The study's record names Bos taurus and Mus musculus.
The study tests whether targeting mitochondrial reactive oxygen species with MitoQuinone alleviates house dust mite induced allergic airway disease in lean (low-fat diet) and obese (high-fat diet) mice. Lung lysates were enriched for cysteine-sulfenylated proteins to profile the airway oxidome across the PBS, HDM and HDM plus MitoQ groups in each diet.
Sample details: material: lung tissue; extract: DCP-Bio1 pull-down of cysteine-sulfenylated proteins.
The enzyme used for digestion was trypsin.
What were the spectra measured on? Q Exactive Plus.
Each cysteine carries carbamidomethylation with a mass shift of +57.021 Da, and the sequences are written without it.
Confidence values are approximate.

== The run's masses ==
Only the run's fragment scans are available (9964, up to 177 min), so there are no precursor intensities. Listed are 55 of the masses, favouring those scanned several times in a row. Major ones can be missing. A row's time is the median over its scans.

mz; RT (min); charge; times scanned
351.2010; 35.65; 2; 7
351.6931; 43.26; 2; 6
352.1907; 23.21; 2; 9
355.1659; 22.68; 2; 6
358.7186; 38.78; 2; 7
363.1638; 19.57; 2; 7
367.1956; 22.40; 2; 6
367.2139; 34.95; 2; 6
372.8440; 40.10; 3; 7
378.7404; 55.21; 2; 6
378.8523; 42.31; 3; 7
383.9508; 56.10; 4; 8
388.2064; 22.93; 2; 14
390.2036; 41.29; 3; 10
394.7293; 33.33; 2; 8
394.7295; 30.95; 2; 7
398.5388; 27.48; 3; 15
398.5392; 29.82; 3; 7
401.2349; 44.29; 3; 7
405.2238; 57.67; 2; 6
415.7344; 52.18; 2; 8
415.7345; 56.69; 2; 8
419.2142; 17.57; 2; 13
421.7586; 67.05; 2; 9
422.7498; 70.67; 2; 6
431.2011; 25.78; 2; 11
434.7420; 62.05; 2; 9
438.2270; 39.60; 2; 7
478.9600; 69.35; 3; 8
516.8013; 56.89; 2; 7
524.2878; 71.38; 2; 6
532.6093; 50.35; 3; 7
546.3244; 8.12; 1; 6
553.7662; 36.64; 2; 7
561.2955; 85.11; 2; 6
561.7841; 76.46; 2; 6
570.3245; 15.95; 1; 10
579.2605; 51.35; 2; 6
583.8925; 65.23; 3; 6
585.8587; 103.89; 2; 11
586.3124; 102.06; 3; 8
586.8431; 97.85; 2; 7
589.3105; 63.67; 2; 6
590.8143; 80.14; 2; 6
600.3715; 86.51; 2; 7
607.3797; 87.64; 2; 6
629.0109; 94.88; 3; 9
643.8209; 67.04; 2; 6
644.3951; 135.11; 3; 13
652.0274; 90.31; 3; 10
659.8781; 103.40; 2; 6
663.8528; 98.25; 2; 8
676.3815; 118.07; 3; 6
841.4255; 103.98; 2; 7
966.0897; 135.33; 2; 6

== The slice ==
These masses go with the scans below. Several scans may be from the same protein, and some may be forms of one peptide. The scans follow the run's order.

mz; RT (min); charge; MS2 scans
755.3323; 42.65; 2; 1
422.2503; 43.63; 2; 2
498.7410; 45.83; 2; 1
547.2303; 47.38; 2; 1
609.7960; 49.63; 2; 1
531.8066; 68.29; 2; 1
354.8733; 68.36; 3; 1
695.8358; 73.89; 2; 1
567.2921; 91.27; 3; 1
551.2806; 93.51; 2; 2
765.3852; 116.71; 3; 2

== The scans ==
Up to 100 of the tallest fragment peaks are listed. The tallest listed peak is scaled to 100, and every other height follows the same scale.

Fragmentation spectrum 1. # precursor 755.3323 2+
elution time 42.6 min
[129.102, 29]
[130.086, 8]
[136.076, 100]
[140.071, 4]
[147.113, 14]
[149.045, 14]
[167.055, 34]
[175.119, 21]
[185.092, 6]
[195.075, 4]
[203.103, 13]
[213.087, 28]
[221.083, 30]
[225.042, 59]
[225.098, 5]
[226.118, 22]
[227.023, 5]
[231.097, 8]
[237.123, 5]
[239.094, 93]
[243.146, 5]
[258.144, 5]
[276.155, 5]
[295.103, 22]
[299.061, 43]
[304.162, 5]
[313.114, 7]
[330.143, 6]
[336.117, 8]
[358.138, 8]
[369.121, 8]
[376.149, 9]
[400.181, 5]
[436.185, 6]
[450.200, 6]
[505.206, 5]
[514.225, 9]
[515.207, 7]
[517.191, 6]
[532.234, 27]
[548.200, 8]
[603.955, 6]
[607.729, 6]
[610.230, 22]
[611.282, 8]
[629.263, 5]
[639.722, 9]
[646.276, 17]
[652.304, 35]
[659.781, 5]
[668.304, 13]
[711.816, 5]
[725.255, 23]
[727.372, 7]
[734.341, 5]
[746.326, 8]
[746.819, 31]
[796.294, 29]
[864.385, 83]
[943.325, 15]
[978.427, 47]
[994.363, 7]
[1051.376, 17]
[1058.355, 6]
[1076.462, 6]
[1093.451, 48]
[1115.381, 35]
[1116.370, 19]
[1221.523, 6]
Top candidate: SSNKDNPDSNFER
Match confidence: firm
Alternatives: none close
From: Integrin alpha-8 (Itga8, A2ARA8)
Interpreted peaks: 175.119 y1; 304.162 y2; 652.304 y5; 864.385 y7; 978.427 y8; 1093.451 y9; 611.282 y10^2; 668.304 y11^2; 711.816 y12^2; 532.234 b5; 646.276 b6; 659.781 y11-NH3^2; 400.181 b4-NH3; 514.225 b5-H2O; 515.207 b5-NH3; 746.326 precursor-H2O^2; 746.819 precursor-NH3^2

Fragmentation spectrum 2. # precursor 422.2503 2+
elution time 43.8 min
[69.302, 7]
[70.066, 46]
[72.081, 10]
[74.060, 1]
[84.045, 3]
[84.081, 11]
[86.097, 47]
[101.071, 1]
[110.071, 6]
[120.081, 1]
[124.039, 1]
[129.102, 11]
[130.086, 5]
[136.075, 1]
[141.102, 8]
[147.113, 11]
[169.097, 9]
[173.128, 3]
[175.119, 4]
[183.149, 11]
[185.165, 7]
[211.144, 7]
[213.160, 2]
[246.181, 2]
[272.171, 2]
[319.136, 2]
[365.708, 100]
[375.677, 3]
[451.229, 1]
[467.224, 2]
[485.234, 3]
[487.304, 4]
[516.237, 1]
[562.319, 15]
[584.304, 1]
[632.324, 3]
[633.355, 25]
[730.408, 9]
Top candidate: LPAGSTAVK
Match confidence: firm
Alternatives: none close
From: Integrin alpha-8 (Itga8, A2ARA8)
Interpreted peaks: 147.113 y1; 246.181 y2; 562.319 y6; 633.355 y7; 730.408 y8; 365.708 y8^2; 211.144 b2; 129.102 y1-H2O; 130.086 y1-NH3; 183.149 a2; 141.102 internal PA-CO; 169.097 internal PA; 485.234 internal PAGSTA; 70.066 immonium P; 72.081 immonium V; 74.060 immonium T; 84.081 immonium K-NH3; 86.097 immonium L/I

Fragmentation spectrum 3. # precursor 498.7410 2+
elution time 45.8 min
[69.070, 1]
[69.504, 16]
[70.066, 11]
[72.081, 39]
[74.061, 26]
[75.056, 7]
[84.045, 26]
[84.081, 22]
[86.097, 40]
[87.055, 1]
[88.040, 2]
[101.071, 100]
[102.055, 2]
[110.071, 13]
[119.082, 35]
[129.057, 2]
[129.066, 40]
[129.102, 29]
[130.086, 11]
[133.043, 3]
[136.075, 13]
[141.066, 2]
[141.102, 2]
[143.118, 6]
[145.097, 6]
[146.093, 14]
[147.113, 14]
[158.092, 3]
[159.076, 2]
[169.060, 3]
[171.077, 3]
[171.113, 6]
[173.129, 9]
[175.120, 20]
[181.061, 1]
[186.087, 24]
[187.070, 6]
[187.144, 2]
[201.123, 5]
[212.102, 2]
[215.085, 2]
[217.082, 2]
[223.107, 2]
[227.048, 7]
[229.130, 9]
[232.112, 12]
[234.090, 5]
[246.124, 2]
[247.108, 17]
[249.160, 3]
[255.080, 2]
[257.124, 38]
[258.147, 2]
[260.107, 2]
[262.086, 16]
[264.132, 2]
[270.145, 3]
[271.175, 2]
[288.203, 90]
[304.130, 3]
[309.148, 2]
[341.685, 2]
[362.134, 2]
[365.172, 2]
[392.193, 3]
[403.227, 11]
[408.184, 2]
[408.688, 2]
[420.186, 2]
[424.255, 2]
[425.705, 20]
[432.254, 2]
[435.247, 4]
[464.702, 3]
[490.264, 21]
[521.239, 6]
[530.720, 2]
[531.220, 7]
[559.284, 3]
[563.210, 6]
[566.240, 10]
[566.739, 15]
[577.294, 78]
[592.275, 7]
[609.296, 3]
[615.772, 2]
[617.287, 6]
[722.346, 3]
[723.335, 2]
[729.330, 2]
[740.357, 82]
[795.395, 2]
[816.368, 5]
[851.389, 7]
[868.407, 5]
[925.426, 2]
Top candidate: AGQYSSDLR
Match confidence: firm
Alternatives: none close
From: Complement C3 (C3, Q2UVX4, Bos taurus)
Interpreted peaks: 175.120 y1; 288.203 y2; 403.227 y3; 490.264 y4; 577.294 y5; 740.357 y6; 868.407 y7; 925.426 y8; 129.066 b2; 257.124 b3; 420.186 b4; 158.092 y1-NH3; 271.175 y2-NH3; 559.284 y5-H2O; 722.346 y6-H2O; 723.335 y6-NH3; 851.389 y7-NH3; 425.705 y7-H2O^2; 101.071 a2; 229.130 a3; 392.193 a4; 186.087 internal GQ; 84.045 immonium Q-NH3; 86.097 immonium L/I; 88.040 immonium D; 136.075 immonium Y

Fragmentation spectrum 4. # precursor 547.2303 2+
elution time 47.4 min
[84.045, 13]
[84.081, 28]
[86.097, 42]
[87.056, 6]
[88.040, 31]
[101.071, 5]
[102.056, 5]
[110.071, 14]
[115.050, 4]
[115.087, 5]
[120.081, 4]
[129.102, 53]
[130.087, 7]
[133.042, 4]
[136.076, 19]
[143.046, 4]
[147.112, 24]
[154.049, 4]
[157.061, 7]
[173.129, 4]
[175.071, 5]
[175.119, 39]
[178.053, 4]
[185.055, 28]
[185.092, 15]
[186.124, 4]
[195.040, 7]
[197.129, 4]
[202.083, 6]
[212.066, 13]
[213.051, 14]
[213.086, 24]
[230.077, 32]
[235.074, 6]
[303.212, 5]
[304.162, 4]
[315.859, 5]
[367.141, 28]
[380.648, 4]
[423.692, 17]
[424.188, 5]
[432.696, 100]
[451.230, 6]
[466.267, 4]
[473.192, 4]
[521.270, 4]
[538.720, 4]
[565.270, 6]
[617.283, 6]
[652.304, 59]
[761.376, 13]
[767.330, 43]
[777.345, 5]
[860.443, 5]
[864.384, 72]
Compared with scan 1, the neutral mass is about 416.20 Da lighter. Shared peaks include scan 1's y1, y2, y5 and y7. Shifted by that mass: that scan's b6 to 230.077 (b2 here).
Top candidate: DNPDSNFER
Match confidence: firm
Alternatives: none close
From: Integrin alpha-8 (Itga8, A2ARA8)
Interpreted peaks: 175.119 y1; 304.162 y2; 451.230 y3; 565.270 y4; 652.304 y5; 767.330 y6; 864.384 y7; 432.696 y7^2; 230.077 b2; 423.692 y7-H2O^2; 212.066 b2-H2O; 213.051 b2-NH3; 88.040 a1; 202.083 a2; 538.720 precursor-NH3^2; 185.092 internal PD-CO; 213.086 internal PD; 84.045 immonium E-H2O; 87.056 immonium N; 102.056 immonium E; 120.081 immonium F

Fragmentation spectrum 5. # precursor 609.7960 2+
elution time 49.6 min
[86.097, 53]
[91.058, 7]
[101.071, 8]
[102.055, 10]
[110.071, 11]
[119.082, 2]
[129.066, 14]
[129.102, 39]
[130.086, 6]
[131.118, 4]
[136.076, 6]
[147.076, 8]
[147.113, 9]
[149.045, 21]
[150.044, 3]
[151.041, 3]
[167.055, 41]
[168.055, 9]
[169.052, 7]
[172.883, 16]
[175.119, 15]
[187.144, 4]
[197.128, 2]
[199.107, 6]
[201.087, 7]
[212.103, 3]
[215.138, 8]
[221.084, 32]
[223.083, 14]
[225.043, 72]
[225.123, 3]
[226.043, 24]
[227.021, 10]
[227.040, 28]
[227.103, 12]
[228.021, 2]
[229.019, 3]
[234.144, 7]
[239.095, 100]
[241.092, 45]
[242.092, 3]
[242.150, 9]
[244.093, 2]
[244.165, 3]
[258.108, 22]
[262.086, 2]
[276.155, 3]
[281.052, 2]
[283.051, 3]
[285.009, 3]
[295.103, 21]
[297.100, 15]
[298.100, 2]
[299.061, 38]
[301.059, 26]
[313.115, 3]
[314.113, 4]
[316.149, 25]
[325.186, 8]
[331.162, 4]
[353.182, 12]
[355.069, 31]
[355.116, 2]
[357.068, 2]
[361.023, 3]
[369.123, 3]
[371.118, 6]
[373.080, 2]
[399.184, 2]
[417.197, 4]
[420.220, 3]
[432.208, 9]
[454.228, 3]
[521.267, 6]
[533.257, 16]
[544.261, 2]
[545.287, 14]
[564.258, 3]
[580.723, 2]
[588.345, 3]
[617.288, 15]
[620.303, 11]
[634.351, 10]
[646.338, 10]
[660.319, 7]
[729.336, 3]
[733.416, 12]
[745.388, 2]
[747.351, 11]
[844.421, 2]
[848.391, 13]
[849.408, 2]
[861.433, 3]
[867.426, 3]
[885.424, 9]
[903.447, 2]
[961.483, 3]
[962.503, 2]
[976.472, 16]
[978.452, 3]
Top candidate: EQLTSDKTPEA
Match confidence: firm
Alternatives: none close
From: Integrin alpha-8 (Itga8, A2ARA8)
Interpreted peaks: 316.149 y3; 417.197 y4; 545.287 y5; 660.319 y6; 747.351 y7; 848.391 y8; 961.483 y9; 258.108 b2; 903.447 b8; 201.087 y2-H2O; 399.184 y4-H2O; 729.336 y7-H2O; 353.182 b3-H2O; 454.228 b4-H2O; 885.424 b8-H2O; 102.055 a1; 86.097 immonium L/I; 101.071 immonium Q

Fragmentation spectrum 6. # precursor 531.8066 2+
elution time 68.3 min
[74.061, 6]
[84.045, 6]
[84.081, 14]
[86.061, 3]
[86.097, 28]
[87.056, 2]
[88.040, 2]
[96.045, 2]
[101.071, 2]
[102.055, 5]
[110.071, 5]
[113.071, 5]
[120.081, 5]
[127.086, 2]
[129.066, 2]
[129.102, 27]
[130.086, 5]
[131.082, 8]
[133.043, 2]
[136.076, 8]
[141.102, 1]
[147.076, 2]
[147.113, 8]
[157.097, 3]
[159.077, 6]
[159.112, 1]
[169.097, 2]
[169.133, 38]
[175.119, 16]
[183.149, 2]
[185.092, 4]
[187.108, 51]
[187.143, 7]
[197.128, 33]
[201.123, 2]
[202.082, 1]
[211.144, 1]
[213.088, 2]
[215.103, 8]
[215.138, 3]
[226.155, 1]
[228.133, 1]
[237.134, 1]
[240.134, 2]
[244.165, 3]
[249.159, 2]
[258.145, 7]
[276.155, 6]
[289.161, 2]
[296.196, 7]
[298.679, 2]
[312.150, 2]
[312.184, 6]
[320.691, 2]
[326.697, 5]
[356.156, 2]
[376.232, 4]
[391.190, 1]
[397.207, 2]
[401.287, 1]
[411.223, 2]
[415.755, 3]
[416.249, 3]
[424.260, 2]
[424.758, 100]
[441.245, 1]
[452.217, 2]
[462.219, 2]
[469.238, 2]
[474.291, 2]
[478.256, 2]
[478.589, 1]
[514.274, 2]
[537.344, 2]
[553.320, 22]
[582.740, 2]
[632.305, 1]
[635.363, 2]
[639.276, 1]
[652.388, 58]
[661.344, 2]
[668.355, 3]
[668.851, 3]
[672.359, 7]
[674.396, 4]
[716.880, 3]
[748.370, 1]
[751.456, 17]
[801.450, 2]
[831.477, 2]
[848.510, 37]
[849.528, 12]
Top candidate: DVPVVQLHR
Match confidence: firm
Alternatives: none close
From: Integrin alpha-8 (Itga8, A2ARA8)
Interpreted peaks: 175.119 y1; 553.320 y4; 652.388 y5; 326.697 y5^2; 751.456 y6; 376.232 y6^2; 848.510 y7; 424.758 y7^2; 474.291 y8^2; 215.103 b2; 411.223 b4; 635.363 y5-NH3; 831.477 y7-NH3; 416.249 y7-NH3^2; 88.040 a1; 187.108 a2; 169.133 internal VP-CO; 197.128 internal VP; 228.133 internal VQ; 296.196 internal VPV; 674.396 internal PVVQLH; 84.045 immonium Q-NH3; 86.097 immonium L/I; 101.071 immonium Q; 110.071 immonium H

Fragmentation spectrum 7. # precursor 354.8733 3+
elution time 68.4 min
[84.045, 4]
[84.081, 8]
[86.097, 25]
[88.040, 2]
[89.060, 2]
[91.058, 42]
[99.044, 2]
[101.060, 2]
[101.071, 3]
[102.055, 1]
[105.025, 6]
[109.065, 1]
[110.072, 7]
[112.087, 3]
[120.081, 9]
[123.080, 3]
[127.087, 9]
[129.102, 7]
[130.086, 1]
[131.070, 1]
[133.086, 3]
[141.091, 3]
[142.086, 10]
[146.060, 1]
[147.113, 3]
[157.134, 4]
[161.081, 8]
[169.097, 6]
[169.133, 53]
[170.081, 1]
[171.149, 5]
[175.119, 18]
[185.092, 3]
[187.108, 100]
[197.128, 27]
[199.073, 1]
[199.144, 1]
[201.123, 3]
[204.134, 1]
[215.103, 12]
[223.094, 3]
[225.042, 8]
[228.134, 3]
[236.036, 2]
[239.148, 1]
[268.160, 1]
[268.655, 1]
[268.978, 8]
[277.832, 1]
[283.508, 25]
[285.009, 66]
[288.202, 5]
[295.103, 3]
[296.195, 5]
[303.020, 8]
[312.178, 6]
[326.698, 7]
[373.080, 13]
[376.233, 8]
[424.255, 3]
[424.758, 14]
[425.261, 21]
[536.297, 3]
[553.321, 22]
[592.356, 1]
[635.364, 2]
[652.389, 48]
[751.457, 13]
Same neutral mass as scan 6, in a different charge state and at about the same time. The peaks in common include scan 6's b2, y1, y4, y5, y5^2, y6, y6^2 and y7^2.
Top candidate: DVPVVQLHR
Match confidence: firm
Alternatives: none close
From: Integrin alpha-8 (Itga8, A2ARA8)
Interpreted peaks: 175.119 y1; 312.178 y2; 425.261 y3; 553.321 y4; 652.389 y5; 326.698 y5^2; 751.457 y6; 376.233 y6^2; 424.758 y7^2; 283.508 y7^3; 215.103 b2; 536.297 y4-NH3; 635.364 y5-NH3; 88.040 a1; 187.108 a2; 169.133 internal VP-CO; 171.149 internal VV-CO; 197.128 internal VP; 199.144 internal VV; 228.134 internal VQ; 296.195 internal VPV; 424.255 internal PVVQ; 84.045 immonium Q-NH3; 86.097 immonium L/I; 101.071 immonium Q; 110.072 immonium H; 112.087 immonium R-NH3

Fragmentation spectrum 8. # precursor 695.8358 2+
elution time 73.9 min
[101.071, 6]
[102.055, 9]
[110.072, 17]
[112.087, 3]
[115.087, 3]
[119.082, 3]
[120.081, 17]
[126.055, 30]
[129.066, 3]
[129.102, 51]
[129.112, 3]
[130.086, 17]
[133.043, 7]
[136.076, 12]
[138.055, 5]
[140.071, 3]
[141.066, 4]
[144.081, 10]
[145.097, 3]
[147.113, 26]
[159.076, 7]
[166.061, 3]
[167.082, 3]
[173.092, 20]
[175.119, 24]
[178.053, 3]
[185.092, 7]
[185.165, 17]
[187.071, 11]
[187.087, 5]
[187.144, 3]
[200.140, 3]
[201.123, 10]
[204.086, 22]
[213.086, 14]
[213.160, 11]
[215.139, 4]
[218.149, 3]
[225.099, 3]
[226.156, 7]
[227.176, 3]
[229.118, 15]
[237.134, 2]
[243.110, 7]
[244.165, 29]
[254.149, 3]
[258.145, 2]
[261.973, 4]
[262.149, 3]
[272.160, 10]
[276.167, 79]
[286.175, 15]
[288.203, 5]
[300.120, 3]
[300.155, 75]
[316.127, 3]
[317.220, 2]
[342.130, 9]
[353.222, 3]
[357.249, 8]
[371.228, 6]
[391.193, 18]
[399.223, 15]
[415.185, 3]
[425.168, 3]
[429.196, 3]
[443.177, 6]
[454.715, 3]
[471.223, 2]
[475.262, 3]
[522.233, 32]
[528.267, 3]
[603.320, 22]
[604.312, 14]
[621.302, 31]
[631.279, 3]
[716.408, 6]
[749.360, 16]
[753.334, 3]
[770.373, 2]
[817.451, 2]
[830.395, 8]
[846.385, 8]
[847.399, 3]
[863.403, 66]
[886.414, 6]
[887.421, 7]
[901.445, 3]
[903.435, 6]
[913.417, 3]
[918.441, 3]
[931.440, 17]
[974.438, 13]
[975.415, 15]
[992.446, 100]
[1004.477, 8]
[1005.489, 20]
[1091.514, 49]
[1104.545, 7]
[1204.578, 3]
Top candidate: ADIVENQVMDTR
Match confidence: firm
Alternatives: none close
From: Glutathione S-transferase Mu 1 (Gstm1, P10649)
Interpreted peaks: 175.119 y1; 276.167 y2; 391.193 y3; 522.233 y4; 621.302 y5; 749.360 y6; 863.403 y7; 992.446 y8; 1091.514 y9; 187.071 b2; 300.155 b3; 399.223 b4; 528.267 b5; 770.373 b7; 846.385 y7-NH3; 974.438 y8-H2O; 975.415 y8-NH3; 753.334 b7-NH3; 159.076 a2; 272.160 a3; 371.228 a4; 185.165 internal IV-CO; 201.123 internal DI-CO; 213.160 internal IV; 229.118 internal DI; 243.110 internal NQ; 101.071 immonium Q; 102.055 immonium E; 112.087 immonium R-NH3; 129.112 immonium R

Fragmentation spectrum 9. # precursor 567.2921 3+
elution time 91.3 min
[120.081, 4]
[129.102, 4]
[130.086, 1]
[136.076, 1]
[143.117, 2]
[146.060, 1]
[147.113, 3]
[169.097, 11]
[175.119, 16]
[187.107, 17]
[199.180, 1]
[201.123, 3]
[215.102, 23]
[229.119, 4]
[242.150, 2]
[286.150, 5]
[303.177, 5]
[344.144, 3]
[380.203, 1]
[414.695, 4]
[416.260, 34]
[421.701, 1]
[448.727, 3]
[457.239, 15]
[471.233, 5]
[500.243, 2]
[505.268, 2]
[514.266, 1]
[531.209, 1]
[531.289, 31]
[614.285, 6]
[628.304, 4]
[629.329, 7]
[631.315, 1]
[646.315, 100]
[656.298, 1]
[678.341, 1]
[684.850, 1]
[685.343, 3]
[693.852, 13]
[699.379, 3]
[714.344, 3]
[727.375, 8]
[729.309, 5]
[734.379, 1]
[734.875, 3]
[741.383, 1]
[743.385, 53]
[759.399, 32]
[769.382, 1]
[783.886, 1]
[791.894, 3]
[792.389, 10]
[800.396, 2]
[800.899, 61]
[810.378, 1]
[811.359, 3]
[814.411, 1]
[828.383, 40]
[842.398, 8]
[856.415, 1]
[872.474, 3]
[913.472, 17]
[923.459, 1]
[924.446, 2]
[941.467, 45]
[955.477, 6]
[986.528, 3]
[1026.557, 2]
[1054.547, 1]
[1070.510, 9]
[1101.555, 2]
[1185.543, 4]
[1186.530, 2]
Top candidate: VDVERDNLLDDLQR
Match confidence: tentative
Alternatives: VDVERDNLIDDLQR (tentative)
These differ only by I and L, which have the same mass.
From: Desmin (Des, P31001)
Interpreted peaks (top candidate): 175.119 y1; 303.177 y2; 416.260 y3; 531.289 y4; 646.315 y5; 759.399 y6; 380.203 y6^2; 986.528 y8; 1101.555 y9; 629.329 y10^2; 693.852 y11^2; 743.385 y12^2; 800.899 y13^2; 215.102 b2; 714.344 b6; 828.383 b7; 414.695 b7^2; 941.467 b8; 471.233 b8^2; 1054.547 b9; 286.150 y2-NH3; 514.266 y4-NH3; 628.304 y5-H2O; 741.383 y6-H2O; 684.850 y11-H2O^2; 685.343 y11-NH3^2; 734.379 y12-H2O^2; 734.875 y12-NH3^2; 791.894 y13-H2O^2; 792.389 y13-NH3^2; 810.378 b7-H2O; 811.359 b7-NH3; 923.459 b8-H2O; 924.446 b8-NH3; 187.107 a2; 913.472 a8; 1026.557 a9; 201.123 internal VE-CO; 229.119 internal VE; 242.150 internal LQ; 344.144 internal DVE; 500.243 internal DVER

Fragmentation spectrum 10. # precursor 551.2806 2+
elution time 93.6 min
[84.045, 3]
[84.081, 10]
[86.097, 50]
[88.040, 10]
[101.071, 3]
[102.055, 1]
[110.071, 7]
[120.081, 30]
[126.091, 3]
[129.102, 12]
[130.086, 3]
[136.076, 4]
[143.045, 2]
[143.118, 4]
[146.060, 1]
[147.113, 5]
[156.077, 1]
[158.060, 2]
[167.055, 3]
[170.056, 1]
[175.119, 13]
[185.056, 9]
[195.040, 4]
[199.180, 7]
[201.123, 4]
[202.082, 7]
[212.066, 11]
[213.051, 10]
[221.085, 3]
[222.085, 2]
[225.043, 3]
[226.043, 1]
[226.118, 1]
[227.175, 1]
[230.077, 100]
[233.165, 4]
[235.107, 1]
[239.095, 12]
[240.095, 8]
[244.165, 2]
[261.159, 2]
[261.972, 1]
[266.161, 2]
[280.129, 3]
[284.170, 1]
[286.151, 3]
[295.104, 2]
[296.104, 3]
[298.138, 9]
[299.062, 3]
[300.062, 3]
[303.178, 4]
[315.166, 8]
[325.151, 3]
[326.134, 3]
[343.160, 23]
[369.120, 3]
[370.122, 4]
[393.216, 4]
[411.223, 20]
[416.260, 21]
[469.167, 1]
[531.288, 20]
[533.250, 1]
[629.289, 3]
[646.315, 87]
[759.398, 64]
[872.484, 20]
Top candidate: DNLLDDLQR
Match confidence: tentative
Alternatives: DNLIDDLQR (tentative)
These differ only by I and L, which have the same mass.
From: Desmin (Des, P31001)
Interpreted peaks (top candidate): 175.119 y1; 303.178 y2; 416.260 y3; 531.288 y4; 646.315 y5; 759.398 y6; 872.484 y7; 230.077 b2; 343.160 b3; 286.151 y2-NH3; 629.289 y5-NH3; 212.066 b2-H2O; 213.051 b2-NH3; 325.151 b3-H2O; 326.134 b3-NH3; 88.040 a1; 202.082 a2; 315.166 a3; 199.180 internal LL-CO; 227.175 internal LL; 84.045 immonium Q-NH3; 86.097 immonium L/I; 101.071 immonium Q

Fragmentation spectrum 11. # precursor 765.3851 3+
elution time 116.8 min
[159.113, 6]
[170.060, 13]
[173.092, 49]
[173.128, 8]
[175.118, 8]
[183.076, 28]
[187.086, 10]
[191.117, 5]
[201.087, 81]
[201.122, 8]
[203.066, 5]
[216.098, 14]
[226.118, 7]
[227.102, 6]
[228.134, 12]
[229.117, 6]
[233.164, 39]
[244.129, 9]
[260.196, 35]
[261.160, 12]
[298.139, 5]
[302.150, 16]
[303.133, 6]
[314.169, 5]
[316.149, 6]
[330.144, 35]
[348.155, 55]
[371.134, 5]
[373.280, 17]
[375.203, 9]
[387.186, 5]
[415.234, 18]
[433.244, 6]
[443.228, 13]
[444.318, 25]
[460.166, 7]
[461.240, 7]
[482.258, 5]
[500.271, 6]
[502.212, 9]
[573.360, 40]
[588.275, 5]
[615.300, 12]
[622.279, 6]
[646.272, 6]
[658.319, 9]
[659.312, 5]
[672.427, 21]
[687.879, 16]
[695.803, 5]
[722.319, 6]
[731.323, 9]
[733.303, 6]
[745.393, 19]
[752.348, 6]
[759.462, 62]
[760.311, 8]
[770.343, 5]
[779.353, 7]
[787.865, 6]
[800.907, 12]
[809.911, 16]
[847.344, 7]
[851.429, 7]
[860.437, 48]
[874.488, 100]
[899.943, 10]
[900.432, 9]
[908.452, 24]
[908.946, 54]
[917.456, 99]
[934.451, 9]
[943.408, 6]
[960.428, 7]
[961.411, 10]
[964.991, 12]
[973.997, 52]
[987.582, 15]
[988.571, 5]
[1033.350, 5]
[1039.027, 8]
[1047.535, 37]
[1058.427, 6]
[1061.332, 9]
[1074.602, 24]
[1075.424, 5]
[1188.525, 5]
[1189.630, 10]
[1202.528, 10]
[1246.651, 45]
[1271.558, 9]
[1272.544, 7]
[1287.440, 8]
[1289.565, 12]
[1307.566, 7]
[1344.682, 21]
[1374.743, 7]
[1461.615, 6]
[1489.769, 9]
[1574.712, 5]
Top candidate: EAFLNTEDKGDSLDSVEALIK
Match confidence: firm
Alternatives: none close
From: Spectrin alpha chain, non-erythrocytic 1 (Sptan1, P16546)
Interpreted peaks: 260.196 y2; 373.280 y3; 444.318 y4; 573.360 y5; 672.427 y6; 759.462 y7; 874.488 y8; 1074.602 y10; 1189.630 y11; 1246.651 y12; 1374.743 y13; 687.879 y13^2; 1489.769 y14; 745.393 y14^2; 809.911 y15^2; 860.437 y16^2; 917.456 y17^2; 973.997 y18^2; 1047.535 y19^2; 201.087 b2; 348.155 b3; 461.240 b4; 1307.566 b12; 800.907 y15-H2O^2; 851.429 y16-H2O^2; 908.452 y17-H2O^2; 908.946 y17-NH3^2; 964.991 y18-H2O^2; 1039.027 y19-NH3^2; 183.076 b2-H2O; 330.144 b3-H2O; 443.228 b4-H2O; 658.319 b6-H2O; 1202.528 b11-H2O; 1289.565 b12-H2O; 173.092 a2; 433.244 a4; 173.128 internal SL-CO; 201.122 internal SL; 203.066 internal DS; 216.098 internal NT; 228.134 internal LN; 229.117 internal LD; 233.164 internal FL-CO; 244.129 internal DK; 261.160 internal FL; 298.139 internal DSL-H2O; 314.169 internal EAL; 316.149 internal DSL; 375.203 internal FLN; 387.186 internal SVEA; 460.166 internal NTED

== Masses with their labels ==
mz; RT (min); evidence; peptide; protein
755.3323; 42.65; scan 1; SSNKDNPDSNFER; Itga8
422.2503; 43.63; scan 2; LPAGSTAVK; Itga8
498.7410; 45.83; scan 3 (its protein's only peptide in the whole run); AGQYSSDLR; C3 (rests on one peptide)
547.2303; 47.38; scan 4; DNPDSNFER; Itga8
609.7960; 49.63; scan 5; EQLTSDKTPEA; Itga8
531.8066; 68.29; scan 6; DVPVVQLHR; Itga8
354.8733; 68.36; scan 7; DVPVVQLHR; Itga8
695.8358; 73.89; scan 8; ADIVENQVMDTR; Gstm1
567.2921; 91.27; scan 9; VDVERDNLLDDLQR (I or L uncertain); Des
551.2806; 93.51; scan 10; DNLLDDLQR (I or L uncertain); Des
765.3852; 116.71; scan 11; EAFLNTEDKGDSLDSVEALIK; Sptan1

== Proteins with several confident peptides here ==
- Scans 1, 2, 4, 5, 6 and 7: 5 peptides of Integrin alpha-8 (Itga8, A2ARA8). These scans cover residues 763-775, 906-914, 987-995 and 1052-1062 of its 1062 residues.
- Scans 9 and 10: 2 peptides of Desmin (Des, P31001). These scans cover residues 175-188 of its 469 residues.